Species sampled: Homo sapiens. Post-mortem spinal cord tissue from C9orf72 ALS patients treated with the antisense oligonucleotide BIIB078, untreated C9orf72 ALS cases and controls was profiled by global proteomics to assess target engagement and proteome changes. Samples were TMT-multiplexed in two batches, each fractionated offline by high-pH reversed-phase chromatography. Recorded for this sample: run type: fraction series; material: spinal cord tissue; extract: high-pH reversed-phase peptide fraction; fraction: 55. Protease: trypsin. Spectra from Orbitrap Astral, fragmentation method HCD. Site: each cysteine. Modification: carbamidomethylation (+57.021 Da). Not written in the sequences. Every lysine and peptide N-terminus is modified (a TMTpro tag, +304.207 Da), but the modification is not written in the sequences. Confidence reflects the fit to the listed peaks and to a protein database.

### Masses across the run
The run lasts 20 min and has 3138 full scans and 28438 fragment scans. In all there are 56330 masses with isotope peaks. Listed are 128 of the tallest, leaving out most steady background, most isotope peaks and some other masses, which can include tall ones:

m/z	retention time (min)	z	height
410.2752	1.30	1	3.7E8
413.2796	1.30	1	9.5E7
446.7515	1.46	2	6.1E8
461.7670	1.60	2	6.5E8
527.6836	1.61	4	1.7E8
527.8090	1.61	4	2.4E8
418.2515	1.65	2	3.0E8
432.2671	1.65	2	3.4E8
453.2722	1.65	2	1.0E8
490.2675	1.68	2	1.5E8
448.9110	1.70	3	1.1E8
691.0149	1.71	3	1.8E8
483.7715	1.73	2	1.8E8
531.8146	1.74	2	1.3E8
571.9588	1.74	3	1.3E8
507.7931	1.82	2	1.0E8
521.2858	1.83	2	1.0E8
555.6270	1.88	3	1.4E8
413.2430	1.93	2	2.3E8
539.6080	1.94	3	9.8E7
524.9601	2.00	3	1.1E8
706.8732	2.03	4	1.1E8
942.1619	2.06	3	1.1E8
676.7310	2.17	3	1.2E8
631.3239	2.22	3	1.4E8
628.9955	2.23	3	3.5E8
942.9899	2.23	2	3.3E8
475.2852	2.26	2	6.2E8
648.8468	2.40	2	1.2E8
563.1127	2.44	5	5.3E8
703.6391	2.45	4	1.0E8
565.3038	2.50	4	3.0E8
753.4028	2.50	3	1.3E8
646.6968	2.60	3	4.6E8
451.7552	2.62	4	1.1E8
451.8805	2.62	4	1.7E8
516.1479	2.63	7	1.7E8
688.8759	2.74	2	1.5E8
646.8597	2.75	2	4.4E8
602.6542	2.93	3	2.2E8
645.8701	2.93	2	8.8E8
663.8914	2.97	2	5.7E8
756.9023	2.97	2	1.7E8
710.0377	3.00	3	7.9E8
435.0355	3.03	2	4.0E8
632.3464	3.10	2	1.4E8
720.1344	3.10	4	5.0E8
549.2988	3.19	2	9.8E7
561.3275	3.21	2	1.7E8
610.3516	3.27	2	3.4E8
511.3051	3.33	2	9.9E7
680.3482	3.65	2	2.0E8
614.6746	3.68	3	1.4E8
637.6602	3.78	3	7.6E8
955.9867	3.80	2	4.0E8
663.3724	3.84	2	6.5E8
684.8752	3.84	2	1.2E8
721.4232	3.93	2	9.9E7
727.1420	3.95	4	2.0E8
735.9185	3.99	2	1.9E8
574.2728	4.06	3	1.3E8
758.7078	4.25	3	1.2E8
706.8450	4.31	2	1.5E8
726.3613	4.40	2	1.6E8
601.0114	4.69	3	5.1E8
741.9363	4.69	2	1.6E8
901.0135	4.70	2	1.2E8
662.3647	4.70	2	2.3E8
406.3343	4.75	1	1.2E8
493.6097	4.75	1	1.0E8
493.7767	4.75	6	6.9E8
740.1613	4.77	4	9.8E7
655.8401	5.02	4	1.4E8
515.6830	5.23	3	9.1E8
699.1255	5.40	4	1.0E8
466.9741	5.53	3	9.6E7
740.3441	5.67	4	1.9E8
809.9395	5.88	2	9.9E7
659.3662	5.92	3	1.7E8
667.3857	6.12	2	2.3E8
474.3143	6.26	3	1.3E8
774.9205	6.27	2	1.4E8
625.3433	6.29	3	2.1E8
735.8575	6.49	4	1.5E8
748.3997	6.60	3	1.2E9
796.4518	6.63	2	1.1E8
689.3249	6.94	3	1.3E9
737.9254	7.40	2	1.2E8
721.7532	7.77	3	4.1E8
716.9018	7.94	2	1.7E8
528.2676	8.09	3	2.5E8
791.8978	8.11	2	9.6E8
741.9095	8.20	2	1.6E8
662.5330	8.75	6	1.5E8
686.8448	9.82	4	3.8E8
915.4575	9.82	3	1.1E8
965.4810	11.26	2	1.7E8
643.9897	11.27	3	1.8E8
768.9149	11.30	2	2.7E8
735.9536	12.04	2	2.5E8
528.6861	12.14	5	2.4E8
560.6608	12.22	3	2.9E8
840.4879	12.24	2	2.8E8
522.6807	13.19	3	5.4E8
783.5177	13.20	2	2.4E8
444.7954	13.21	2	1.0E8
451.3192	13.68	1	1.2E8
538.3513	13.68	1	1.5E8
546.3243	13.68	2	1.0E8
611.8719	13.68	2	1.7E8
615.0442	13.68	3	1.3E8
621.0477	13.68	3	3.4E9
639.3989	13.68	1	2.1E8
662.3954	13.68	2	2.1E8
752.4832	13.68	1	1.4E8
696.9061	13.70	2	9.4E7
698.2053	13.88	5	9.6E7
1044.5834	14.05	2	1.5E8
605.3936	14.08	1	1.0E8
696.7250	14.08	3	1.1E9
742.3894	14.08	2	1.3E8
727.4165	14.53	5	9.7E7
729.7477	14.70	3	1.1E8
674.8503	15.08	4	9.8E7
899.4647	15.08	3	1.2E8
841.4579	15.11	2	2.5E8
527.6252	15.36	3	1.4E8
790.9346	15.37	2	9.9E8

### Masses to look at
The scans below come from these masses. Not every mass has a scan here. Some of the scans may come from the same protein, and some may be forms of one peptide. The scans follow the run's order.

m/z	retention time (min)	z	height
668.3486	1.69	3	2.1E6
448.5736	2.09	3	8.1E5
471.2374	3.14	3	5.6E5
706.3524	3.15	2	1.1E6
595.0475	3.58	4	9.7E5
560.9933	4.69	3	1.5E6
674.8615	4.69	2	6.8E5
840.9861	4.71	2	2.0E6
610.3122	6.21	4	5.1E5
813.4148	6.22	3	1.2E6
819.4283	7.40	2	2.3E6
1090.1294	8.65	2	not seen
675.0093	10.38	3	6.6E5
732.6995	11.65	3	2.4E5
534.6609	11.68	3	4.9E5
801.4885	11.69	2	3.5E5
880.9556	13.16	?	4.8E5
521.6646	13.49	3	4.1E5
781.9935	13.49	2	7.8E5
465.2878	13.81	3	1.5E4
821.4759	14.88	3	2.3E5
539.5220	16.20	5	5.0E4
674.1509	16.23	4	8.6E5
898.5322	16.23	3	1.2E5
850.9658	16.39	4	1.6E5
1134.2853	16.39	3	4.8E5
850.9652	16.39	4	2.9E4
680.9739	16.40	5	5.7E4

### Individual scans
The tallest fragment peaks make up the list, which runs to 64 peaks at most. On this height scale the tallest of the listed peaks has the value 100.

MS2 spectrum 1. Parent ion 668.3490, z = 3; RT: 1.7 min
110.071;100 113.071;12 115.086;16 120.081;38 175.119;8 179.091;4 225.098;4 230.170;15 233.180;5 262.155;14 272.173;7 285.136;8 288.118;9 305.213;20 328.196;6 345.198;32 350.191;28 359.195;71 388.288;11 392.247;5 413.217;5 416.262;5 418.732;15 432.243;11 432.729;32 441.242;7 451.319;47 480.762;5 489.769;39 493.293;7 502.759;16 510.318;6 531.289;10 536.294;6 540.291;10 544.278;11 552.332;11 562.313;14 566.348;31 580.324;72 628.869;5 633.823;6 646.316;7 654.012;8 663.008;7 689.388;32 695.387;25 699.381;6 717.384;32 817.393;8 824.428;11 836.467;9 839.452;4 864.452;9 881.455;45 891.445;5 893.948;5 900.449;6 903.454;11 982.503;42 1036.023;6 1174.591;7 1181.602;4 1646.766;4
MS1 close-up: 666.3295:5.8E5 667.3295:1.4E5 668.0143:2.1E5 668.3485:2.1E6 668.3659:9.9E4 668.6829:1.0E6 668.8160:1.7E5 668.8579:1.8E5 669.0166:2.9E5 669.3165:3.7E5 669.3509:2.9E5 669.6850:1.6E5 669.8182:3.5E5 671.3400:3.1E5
Interpretation: STSHFRTGEEDK with an M+1 precursor [90%]
Source protein: Small acidic protein (SMAP, O00193)
Ion assignments: 110.071 immonium H, 120.081 immonium F, 225.098 int. SH, 285.136 int. HF, 288.118 int. TGE, 305.213 whole tag, 350.191 b4-H2O^2+, 359.195 b4^2+, 392.247 b1, 432.729 b5^2+, 451.319 y1, 493.293 b2, 552.332 a3, 562.313 b3-H2O, 566.348 y2, 580.324 b3, 689.388 a4, 695.387 y3, 717.384 b4, 824.428 y4, 864.452 b5, 881.455 y5, 982.503 y6

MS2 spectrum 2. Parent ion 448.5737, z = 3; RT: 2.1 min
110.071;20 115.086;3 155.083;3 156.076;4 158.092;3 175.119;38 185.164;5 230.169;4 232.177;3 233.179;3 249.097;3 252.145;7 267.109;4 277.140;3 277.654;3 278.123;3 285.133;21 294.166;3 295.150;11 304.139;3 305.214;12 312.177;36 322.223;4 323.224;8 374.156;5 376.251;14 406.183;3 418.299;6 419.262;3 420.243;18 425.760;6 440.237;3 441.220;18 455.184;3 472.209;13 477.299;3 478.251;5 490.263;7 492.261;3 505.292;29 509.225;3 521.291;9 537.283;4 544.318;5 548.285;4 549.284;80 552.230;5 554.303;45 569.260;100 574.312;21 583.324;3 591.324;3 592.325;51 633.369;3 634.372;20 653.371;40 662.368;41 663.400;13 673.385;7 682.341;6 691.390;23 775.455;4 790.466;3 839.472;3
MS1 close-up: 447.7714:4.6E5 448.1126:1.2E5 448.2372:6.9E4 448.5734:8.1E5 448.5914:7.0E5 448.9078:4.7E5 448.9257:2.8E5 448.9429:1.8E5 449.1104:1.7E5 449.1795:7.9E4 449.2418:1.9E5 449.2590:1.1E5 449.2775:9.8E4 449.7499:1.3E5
Interpretation: DEIIPCHR [99%]
Source protein: Kelch repeat and BTB domain-containing protein 3 (KBTBD3, Q8NAB2)
Ion assignments: 110.071 immonium H, 158.092 y1-NH3, 175.119 y1, 285.133 y4^2+, 294.166 y2-H2O, 295.150 y2-NH3, 305.214 whole tag, 312.177 y2, 420.243 b1, 455.184 y3-NH3, 472.209 y3, 521.291 a2, 549.284 b2, 552.230 y4-NH3, 569.260 y4, 634.372 a3, 662.368 b3, 682.341 y5, 775.455 b4

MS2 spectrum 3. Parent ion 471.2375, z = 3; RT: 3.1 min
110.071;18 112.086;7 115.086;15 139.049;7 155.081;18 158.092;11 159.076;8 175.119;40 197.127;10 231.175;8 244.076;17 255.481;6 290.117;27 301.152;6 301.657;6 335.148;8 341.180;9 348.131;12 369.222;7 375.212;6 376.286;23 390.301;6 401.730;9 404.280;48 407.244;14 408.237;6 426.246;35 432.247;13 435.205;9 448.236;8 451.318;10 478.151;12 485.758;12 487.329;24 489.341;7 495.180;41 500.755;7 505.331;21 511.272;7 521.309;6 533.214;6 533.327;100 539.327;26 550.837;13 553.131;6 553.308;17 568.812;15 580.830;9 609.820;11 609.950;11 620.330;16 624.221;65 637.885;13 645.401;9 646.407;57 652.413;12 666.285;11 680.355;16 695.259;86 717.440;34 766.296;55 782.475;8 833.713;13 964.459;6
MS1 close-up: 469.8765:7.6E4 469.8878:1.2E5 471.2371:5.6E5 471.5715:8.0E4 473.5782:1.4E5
Interpretation: VELAAECCR [99%]
Source protein: Rho guanine nucleotide exchange factor 1 (ARHGEF1, Q92888)
Ion assignments: 112.086 immonium R-NH3, 158.092 y1-NH3, 175.119 y1, 335.148 y2, 348.131 y5^2+, 376.286 a1, 404.280 b1, 478.151 y3-NH3, 495.180 y3, 505.331 a2, 533.327 b2, 624.221 y4, 646.407 b3, 695.259 y5, 717.440 b4, 766.296 y6

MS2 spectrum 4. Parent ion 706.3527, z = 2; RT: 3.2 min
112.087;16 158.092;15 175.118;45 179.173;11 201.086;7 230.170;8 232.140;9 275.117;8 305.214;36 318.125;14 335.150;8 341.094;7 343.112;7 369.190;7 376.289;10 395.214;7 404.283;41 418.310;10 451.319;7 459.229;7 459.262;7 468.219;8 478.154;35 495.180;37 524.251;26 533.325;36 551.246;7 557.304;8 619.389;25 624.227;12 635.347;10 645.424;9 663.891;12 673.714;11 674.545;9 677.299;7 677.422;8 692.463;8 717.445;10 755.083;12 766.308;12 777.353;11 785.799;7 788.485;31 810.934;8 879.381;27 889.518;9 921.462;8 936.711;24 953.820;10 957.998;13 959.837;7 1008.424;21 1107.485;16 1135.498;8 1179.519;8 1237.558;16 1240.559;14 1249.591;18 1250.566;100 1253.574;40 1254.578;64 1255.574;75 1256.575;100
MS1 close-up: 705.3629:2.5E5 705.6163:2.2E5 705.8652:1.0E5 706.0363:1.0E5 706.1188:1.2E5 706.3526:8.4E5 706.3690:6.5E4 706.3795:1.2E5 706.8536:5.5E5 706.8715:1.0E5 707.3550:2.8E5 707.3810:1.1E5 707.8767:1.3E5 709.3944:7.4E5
Same neutral mass as scan 3, in a different charge state and at about the same time. Shared peaks include scan 3's b1, b2, b4, y1, y2, y3 and y4.
Interpretation: VELAAECCR [99%]
Source protein: Rho guanine nucleotide exchange factor 1 (ARHGEF1, Q92888)
Ion assignments: 112.087 immonium R-NH3, 158.092 y1-NH3, 175.118 y1, 305.214 whole tag, 318.125 y2-NH3, 335.150 y2, 376.289 a1, 404.283 b1, 478.154 y3-NH3, 495.180 y3, 533.325 b2, 624.227 y4, 717.445 b4, 788.485 b5, 879.381 y7, 1008.424 y8

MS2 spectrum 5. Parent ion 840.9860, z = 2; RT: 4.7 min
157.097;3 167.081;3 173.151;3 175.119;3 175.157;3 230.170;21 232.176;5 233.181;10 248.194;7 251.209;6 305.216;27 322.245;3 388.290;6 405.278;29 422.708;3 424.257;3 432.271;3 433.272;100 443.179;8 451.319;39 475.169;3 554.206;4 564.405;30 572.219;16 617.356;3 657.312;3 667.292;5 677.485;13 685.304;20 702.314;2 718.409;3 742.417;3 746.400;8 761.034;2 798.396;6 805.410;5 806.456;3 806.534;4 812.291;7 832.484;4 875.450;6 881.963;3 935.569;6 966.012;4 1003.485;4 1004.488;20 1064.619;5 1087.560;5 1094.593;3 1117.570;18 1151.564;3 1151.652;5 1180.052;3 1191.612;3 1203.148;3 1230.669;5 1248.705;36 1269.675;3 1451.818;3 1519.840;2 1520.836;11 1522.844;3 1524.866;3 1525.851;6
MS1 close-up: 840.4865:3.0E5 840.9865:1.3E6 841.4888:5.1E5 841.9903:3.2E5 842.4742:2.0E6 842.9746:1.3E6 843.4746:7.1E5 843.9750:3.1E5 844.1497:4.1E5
Interpretation: QPSEEEIIK [99%]
Source protein: Astrocytic phosphoprotein PEA-15 (PEA15, Q15121)
Ion assignments: 305.216 whole tag, 405.278 a1, 433.272 b1, 443.179 int. PSEE, 451.319 y1, 475.169 int. SEEE, 564.405 y2, 572.219 int. PSEEE, 617.356 b3, 677.485 y3, 685.304 int. PSEEEI, 718.409 a4, 746.400 b4, 806.534 y4, 832.484 parent-NH3^2+, 875.450 b5, 935.569 y5, 1004.488 b6, 1064.619 y6, 1117.570 b7, 1151.652 y7, 1230.669 b8, 1248.705 y8

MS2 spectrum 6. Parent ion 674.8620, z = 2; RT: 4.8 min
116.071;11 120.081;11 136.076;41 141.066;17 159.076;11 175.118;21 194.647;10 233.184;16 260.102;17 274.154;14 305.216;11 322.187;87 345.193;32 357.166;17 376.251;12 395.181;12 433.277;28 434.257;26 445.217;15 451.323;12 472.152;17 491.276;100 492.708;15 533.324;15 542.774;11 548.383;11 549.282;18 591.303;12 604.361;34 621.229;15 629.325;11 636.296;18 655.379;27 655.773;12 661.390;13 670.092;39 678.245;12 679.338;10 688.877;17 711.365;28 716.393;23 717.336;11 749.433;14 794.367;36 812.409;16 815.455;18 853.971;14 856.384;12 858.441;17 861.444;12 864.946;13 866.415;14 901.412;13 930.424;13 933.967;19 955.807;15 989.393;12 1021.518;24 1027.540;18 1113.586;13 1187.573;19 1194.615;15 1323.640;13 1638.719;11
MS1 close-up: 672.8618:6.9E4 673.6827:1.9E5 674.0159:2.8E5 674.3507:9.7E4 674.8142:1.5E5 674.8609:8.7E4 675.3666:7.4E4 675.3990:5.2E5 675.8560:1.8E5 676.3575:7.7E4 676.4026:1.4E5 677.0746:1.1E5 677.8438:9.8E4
Interpretation: GEPQVPDFR [98%]
Source protein: Rho guanine nucleotide exchange factor 1 (ARHGEF1, Q92888)
Ion assignments: 120.081 immonium F, 175.118 y1, 305.216 whole tag, 322.187 y2, 491.276 b2, 716.393 b4, 815.455 b5, 858.441 y7, 1027.540 b7

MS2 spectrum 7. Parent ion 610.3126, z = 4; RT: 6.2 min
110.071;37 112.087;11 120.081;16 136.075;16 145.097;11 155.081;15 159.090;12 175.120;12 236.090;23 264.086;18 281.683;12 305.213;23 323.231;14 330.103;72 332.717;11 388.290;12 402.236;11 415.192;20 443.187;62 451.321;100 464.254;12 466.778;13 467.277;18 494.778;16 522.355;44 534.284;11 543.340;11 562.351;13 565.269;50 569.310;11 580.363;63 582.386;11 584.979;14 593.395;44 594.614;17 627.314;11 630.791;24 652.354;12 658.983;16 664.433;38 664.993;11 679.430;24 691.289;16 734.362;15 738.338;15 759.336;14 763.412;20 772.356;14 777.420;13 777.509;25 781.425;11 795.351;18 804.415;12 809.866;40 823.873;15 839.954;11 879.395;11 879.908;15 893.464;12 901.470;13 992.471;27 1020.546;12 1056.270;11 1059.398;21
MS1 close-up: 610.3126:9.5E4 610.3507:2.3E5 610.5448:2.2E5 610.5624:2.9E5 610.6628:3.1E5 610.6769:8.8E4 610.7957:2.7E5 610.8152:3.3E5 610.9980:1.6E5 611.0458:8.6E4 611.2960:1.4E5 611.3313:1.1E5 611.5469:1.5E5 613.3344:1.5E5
Interpretation: NDANCIHMVDN(+0.98)GIVEK [90%]
Source protein: Rap1 GTPase-GDP dissociation stimulator 1 (RAP1GDS1, P52306)
Ion assignments: 110.071 immonium H, 281.683 y2-H2O^2+, 305.213 whole tag, 451.321 y1, 534.284 b2, 562.351 y2-H2O, 565.269 b7^2+, 580.363 y2, 630.791 b8^2+, 679.430 y3, 795.351 b11^2+, 823.873 b12^2+, 879.395 b5, 992.471 b6

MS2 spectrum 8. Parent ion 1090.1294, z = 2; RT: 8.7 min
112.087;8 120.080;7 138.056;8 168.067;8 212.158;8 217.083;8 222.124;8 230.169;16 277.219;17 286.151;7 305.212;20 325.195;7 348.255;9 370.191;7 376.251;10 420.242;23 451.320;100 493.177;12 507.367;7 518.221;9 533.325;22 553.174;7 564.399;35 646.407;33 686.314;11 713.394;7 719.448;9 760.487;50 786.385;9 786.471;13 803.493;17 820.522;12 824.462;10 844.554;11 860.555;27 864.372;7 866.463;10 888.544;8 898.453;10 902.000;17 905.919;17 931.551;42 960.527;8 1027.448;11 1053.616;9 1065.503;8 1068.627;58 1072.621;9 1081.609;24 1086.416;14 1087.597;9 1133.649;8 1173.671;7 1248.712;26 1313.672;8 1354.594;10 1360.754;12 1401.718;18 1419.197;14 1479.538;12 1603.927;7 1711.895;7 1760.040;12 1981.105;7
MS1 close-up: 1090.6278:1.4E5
Against scan 5, this peptide measures about 498.29 Da heavier. Shared peaks include scan 5's y1, y2 and y8. Shifted by that mass: that scan's b1 to 931.551 (b5 here).
Interpretation: DIIR(+0.98)QPSEEEIIK [90%]
Source protein: Astrocytic phosphoprotein PEA-15 (PEA15, Q15121)
Ion assignments: 305.212 whole tag, 420.242 b1, 451.320 y1, 533.325 b2, 564.399 y2, 646.407 b3, 786.471 b4-NH3, 803.493 b4, 931.551 b5, 1081.609 parent-NH3^2+, 1133.649 y7-H2O, 1248.712 y8, 1711.895 b12-NH3

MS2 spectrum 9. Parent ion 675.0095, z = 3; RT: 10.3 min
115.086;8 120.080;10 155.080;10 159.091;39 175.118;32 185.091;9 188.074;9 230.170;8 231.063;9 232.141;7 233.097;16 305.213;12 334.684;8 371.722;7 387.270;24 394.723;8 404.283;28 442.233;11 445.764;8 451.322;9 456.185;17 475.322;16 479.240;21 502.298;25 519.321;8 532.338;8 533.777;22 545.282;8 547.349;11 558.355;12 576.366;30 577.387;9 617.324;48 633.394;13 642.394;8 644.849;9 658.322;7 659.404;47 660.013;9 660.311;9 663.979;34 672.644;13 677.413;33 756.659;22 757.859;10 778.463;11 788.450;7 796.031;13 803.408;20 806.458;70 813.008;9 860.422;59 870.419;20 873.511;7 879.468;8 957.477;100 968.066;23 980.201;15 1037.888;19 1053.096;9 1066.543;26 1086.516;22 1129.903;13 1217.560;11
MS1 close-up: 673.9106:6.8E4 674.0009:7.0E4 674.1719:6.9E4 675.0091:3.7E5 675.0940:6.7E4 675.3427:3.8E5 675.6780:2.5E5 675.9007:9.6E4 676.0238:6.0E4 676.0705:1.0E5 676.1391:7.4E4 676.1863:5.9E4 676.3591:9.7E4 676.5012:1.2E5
Interpretation: VATTEMEPGWDDLVR [99%]
Source protein: EPM2A-interacting protein 1 (EPM2AIP1, Q7L775)
Ion assignments: 155.080 int. PG, 159.091 immonium W, 175.118 y1, 231.063 int. DD, 305.213 whole tag, 387.270 y3, 404.283 b1, 456.185 int. PGWD, 475.322 b2, 479.240 y8^2+, 502.298 y4, 558.355 b3-H2O, 576.366 b3, 617.324 y5, 659.404 b4-H2O, 677.413 b4, 778.463 a5, 788.450 b5-H2O, 803.408 y6, 806.458 b5, 860.422 y7, 957.477 y8, 1066.543 b7, 1086.516 y9, 1217.560 y10

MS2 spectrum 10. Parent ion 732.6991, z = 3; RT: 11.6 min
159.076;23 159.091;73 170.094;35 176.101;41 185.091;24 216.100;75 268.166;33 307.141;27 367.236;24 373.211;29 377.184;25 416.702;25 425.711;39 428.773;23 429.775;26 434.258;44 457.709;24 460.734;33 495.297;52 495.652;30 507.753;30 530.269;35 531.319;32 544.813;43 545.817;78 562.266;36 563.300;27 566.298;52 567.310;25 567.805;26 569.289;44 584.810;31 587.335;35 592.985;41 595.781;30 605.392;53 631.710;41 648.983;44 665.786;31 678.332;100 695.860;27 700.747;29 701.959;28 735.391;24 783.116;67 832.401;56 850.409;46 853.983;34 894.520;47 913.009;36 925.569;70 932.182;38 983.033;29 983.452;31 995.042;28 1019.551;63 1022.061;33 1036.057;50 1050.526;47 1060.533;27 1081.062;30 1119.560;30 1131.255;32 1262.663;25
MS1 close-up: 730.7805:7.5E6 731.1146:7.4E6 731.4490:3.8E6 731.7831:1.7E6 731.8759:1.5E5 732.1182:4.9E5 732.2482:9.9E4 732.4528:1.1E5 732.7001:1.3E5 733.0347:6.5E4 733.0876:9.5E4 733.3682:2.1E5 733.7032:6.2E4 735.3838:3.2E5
Interpretation: EEDATLSSPAVVMPTMGR(+0.98) [40%] or other [60%]
Source protein: Methylmalonate-semialdehyde/malonate-semialdehyde dehydrogenase [acylating], mitochondrial (ALDH6A1, Q02252), if the peptide is right
Ion assignments: 159.076 y1-NH3, 176.101 y1, 216.100 y2-NH3, 268.166 int. PAV, 367.236 int. PAVV, 373.211 int. ATLS, 434.258 b1, 530.269 y10^2+, 562.266 y5, 563.300 b2, 678.332 b3, 832.401 b5-H2O, 850.409 b5, 1050.526 b7, 1119.560 b8-H2O

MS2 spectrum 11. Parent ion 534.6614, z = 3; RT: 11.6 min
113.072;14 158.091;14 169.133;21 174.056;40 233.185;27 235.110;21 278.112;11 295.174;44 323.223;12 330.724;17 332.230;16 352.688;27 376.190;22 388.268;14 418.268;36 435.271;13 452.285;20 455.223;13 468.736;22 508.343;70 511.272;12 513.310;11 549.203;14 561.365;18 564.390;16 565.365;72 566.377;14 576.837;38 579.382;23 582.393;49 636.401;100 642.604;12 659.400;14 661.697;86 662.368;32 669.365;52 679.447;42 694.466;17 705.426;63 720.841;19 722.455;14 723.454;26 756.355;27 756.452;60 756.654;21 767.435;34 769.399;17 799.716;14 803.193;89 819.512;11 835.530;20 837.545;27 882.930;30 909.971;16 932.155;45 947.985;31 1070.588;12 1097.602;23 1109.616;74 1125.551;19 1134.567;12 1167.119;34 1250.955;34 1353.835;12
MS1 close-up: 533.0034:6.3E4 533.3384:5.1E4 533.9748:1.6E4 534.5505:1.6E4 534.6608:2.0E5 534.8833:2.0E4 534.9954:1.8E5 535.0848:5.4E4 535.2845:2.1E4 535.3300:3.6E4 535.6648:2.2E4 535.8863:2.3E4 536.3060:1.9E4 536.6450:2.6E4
Interpretation: FLRLMGAGK with an M+1 precursor [90%]
Source protein: Small acidic protein (SMAP, O00193)
Ion assignments: 452.285 b1, 508.343 y2, 561.365 y3-H2O, 565.365 b2, 579.382 y3, 636.401 y4, 767.435 y5

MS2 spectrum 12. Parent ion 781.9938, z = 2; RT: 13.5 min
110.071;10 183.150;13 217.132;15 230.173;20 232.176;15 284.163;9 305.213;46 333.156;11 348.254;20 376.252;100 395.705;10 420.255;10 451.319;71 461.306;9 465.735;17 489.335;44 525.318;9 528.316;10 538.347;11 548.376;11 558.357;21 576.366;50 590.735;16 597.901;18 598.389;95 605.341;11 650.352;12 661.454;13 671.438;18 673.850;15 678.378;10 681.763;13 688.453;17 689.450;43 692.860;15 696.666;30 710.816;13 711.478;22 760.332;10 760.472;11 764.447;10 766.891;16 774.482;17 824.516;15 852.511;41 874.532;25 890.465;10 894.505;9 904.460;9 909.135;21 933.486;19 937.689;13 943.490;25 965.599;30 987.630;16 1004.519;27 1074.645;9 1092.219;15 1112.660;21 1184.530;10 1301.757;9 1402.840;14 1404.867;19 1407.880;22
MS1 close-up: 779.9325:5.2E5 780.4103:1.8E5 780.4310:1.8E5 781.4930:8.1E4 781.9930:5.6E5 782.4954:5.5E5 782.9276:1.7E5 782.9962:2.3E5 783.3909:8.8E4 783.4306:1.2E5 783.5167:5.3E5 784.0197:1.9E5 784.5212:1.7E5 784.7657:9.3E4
Interpretation: ALSLYLFK [99%]
Source protein: Ras GTPase-activating-like protein IQGAP1 (IQGAP1, P46940) (or a close relative)
Ion assignments: 305.213 whole tag, 348.254 a1, 376.252 b1, 451.319 y1, 489.335 b2, 548.376 a3, 558.357 b3-H2O, 576.366 b3, 598.389 y2, 661.454 a4, 671.438 b4-H2O, 689.450 b4, 711.478 y3, 824.516 a5, 852.511 b5, 874.532 y4, 965.599 b6, 987.630 y5, 1074.645 y6, 1112.660 b7

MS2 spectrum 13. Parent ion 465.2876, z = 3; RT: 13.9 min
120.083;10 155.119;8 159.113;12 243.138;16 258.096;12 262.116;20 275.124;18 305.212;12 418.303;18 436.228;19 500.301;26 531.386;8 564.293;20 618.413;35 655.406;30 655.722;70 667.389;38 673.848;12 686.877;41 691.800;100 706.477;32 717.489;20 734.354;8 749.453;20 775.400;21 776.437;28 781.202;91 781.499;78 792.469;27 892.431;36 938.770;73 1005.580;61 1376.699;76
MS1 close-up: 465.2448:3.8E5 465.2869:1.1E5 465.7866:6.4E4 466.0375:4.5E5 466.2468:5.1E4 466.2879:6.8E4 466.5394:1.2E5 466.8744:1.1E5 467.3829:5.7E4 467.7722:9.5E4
Interpretation: ILSVLQNFR [90%]
Source protein: Kelch repeat and BTB domain-containing protein 3 (KBTBD3, Q8NAB2)
Ion assignments: 120.083 immonium F, 418.303 b1, 436.228 y3, 531.386 b2, 564.293 y4, 618.413 b3, 717.489 b4, 776.437 y6

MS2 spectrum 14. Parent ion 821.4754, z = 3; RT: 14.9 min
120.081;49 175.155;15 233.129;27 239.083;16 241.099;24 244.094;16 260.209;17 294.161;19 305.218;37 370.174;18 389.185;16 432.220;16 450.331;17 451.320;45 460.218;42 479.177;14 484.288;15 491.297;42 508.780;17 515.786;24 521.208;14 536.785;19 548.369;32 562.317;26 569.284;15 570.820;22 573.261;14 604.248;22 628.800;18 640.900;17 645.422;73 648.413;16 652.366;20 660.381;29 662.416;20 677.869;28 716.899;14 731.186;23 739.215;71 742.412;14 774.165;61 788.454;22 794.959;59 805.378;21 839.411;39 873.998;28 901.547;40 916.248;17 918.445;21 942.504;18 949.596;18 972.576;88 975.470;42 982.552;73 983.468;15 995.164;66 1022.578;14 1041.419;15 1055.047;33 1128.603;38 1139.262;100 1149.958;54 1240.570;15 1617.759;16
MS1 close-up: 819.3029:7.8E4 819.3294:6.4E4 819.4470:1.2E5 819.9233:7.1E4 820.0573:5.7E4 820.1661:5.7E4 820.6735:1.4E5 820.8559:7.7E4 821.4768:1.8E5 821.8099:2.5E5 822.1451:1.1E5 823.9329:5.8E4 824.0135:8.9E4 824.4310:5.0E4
Interpretation: WPSLLAPYQACLIPPK [90%]
Source protein: Probable proline--tRNA ligase, mitochondrial (PARS2, Q7L3T8)
Ion assignments: 451.320 y1, 491.297 b1, 548.369 y2, 645.422 y3, 788.454 b4, 901.547 b5, 972.576 b6

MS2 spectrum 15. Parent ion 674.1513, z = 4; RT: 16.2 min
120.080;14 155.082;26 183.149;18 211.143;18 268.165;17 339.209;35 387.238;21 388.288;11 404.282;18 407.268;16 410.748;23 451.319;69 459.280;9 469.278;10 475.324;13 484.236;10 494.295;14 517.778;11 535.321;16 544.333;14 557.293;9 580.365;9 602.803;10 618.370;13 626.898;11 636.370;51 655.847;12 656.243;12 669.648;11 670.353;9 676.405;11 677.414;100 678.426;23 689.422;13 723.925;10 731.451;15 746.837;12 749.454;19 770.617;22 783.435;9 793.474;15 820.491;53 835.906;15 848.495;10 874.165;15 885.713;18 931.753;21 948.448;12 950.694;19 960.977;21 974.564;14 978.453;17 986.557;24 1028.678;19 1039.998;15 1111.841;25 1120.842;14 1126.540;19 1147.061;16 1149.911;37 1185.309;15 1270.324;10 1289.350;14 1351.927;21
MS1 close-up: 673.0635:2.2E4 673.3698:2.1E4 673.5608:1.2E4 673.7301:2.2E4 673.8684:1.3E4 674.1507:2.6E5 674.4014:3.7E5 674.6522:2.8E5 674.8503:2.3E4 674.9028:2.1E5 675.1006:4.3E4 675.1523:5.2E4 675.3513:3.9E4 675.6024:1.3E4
Interpretation: VMTIAPGLFGTPLLTSLPEK [90%]
Source protein: 3-hydroxyacyl-CoA dehydrogenase type-2 (HSD17B10, Q99714)
Ion assignments: 120.080 immonium F, 268.165 int. PGL, 339.209 y3^2+, 387.238 y4-NH3^2+, 404.282 b1, 451.319 y1, 535.321 b2, 580.365 y2, 636.370 b3, 669.648 parent-H2O^4+, 677.414 y3, 749.454 b4, 820.491 b5, 974.564 b7

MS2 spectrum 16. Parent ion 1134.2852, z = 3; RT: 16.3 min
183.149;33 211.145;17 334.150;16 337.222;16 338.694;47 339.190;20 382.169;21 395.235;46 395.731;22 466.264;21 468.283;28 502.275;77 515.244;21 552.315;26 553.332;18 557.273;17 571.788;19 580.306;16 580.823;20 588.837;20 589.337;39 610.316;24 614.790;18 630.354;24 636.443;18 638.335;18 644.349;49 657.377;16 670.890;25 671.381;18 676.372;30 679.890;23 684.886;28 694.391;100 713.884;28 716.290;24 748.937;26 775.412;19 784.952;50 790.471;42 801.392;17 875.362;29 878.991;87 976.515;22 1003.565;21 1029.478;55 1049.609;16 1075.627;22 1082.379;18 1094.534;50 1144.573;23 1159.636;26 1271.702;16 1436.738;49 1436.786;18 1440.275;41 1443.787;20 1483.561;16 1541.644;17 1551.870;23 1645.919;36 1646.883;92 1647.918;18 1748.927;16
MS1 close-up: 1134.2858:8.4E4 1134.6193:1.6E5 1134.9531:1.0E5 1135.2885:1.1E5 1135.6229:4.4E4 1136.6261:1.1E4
Interpretation: YAHLVDVGQVGVNVPIPVPLPMFSFTGSR [90%]
Source protein: Methylmalonate-semialdehyde/malonate-semialdehyde dehydrogenase [acylating], mitochondrial (ALDH6A1, Q02252)
Ion assignments: 338.694 b3^2+, 395.235 b4^2+, 468.283 b1, 502.275 b6^2+, 515.244 y9^2+, 571.788 y10^2+, 644.349 b9^2+, 676.372 b3, 684.886 b10-H2O^2+, 713.884 b11-NH3^2+, 801.392 y7, 1003.565 b6, 1029.478 y9, 1159.636 b8, 1443.787 b11

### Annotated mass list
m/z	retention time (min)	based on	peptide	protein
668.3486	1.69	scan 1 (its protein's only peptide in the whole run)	STSHFRTGEEDK with an M+1 precursor	SMAP (rests on one peptide)
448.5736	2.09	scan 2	DEIIPCHR	KBTBD3
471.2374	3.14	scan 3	VELAAECCR	ARHGEF1
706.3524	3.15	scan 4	VELAAECCR	ARHGEF1
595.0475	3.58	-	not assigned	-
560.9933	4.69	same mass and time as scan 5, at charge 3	QPSEEEIIK	PEA15
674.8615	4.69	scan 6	GEPQVPDFR	ARHGEF1
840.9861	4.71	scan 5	QPSEEEIIK	PEA15
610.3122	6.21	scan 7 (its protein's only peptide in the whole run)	NDANCIHMVDN(+0.98)GIVEK	RAP1GDS1 (rests on one peptide)
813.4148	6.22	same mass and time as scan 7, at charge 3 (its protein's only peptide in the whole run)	NDANCIHMVDN(+0.98)GIVEK	RAP1GDS1 (rests on one peptide)
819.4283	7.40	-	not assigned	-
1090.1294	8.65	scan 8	DIIR(+0.98)QPSEEEIIK	PEA15
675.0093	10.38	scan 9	VATTEMEPGWDDLVR	EPM2AIP1
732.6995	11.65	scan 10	EEDATLSSPAVVMPTMGR(+0.98) (only a guess)	ALDH6A1, if the peptide is right
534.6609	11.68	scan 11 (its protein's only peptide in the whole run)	FLRLMGAGK with an M+1 precursor	SMAP (rests on one peptide)
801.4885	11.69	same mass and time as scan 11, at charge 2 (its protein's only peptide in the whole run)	FLRLMGAGK with an M+1 precursor	SMAP (rests on one peptide)
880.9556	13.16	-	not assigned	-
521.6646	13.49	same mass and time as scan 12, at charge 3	ALSLYLFK	IQGAP1 (or a close relative)
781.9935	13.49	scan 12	ALSLYLFK	IQGAP1 (or a close relative)
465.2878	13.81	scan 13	ILSVLQNFR	KBTBD3
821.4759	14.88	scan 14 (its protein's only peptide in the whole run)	WPSLLAPYQACLIPPK	PARS2 (rests on one peptide)
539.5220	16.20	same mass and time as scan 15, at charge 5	VMTIAPGLFGTPLLTSLPEK	HSD17B10
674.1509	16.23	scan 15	VMTIAPGLFGTPLLTSLPEK	HSD17B10
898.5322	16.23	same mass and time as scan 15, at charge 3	VMTIAPGLFGTPLLTSLPEK	HSD17B10
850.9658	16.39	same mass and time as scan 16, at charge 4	YAHLVDVGQVGVNVPIPVPLPMFSFTGSR	ALDH6A1
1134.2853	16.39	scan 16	YAHLVDVGQVGVNVPIPVPLPMFSFTGSR	ALDH6A1
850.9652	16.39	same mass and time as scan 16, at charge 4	YAHLVDVGQVGVNVPIPVPLPMFSFTGSR	ALDH6A1
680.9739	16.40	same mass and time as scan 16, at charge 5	YAHLVDVGQVGVNVPIPVPLPMFSFTGSR	ALDH6A1

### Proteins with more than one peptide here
- Scans 1 and 11: 2 peptides of Small acidic protein (SMAP, O00193). These scans cover residues 41-49 and 63-74 of its 183 residues.
- Scans 2 and 13: 2 peptides of Kelch repeat and BTB domain-containing protein 3 (KBTBD3, Q8NAB2). These scans cover residues 38-46 and 60-67 of its 612 residues.
- Scans 3, 4 and 6: 2 peptides of Rho guanine nucleotide exchange factor 1 (ARHGEF1, Q92888). These scans cover residues 277-285 and 588-596 of its 912 residues.
- Scans 5 and 8: 2 peptides of Astrocytic phosphoprotein PEA-15 (PEA15, Q15121). These scans cover residues 110-122 of its 130 residues.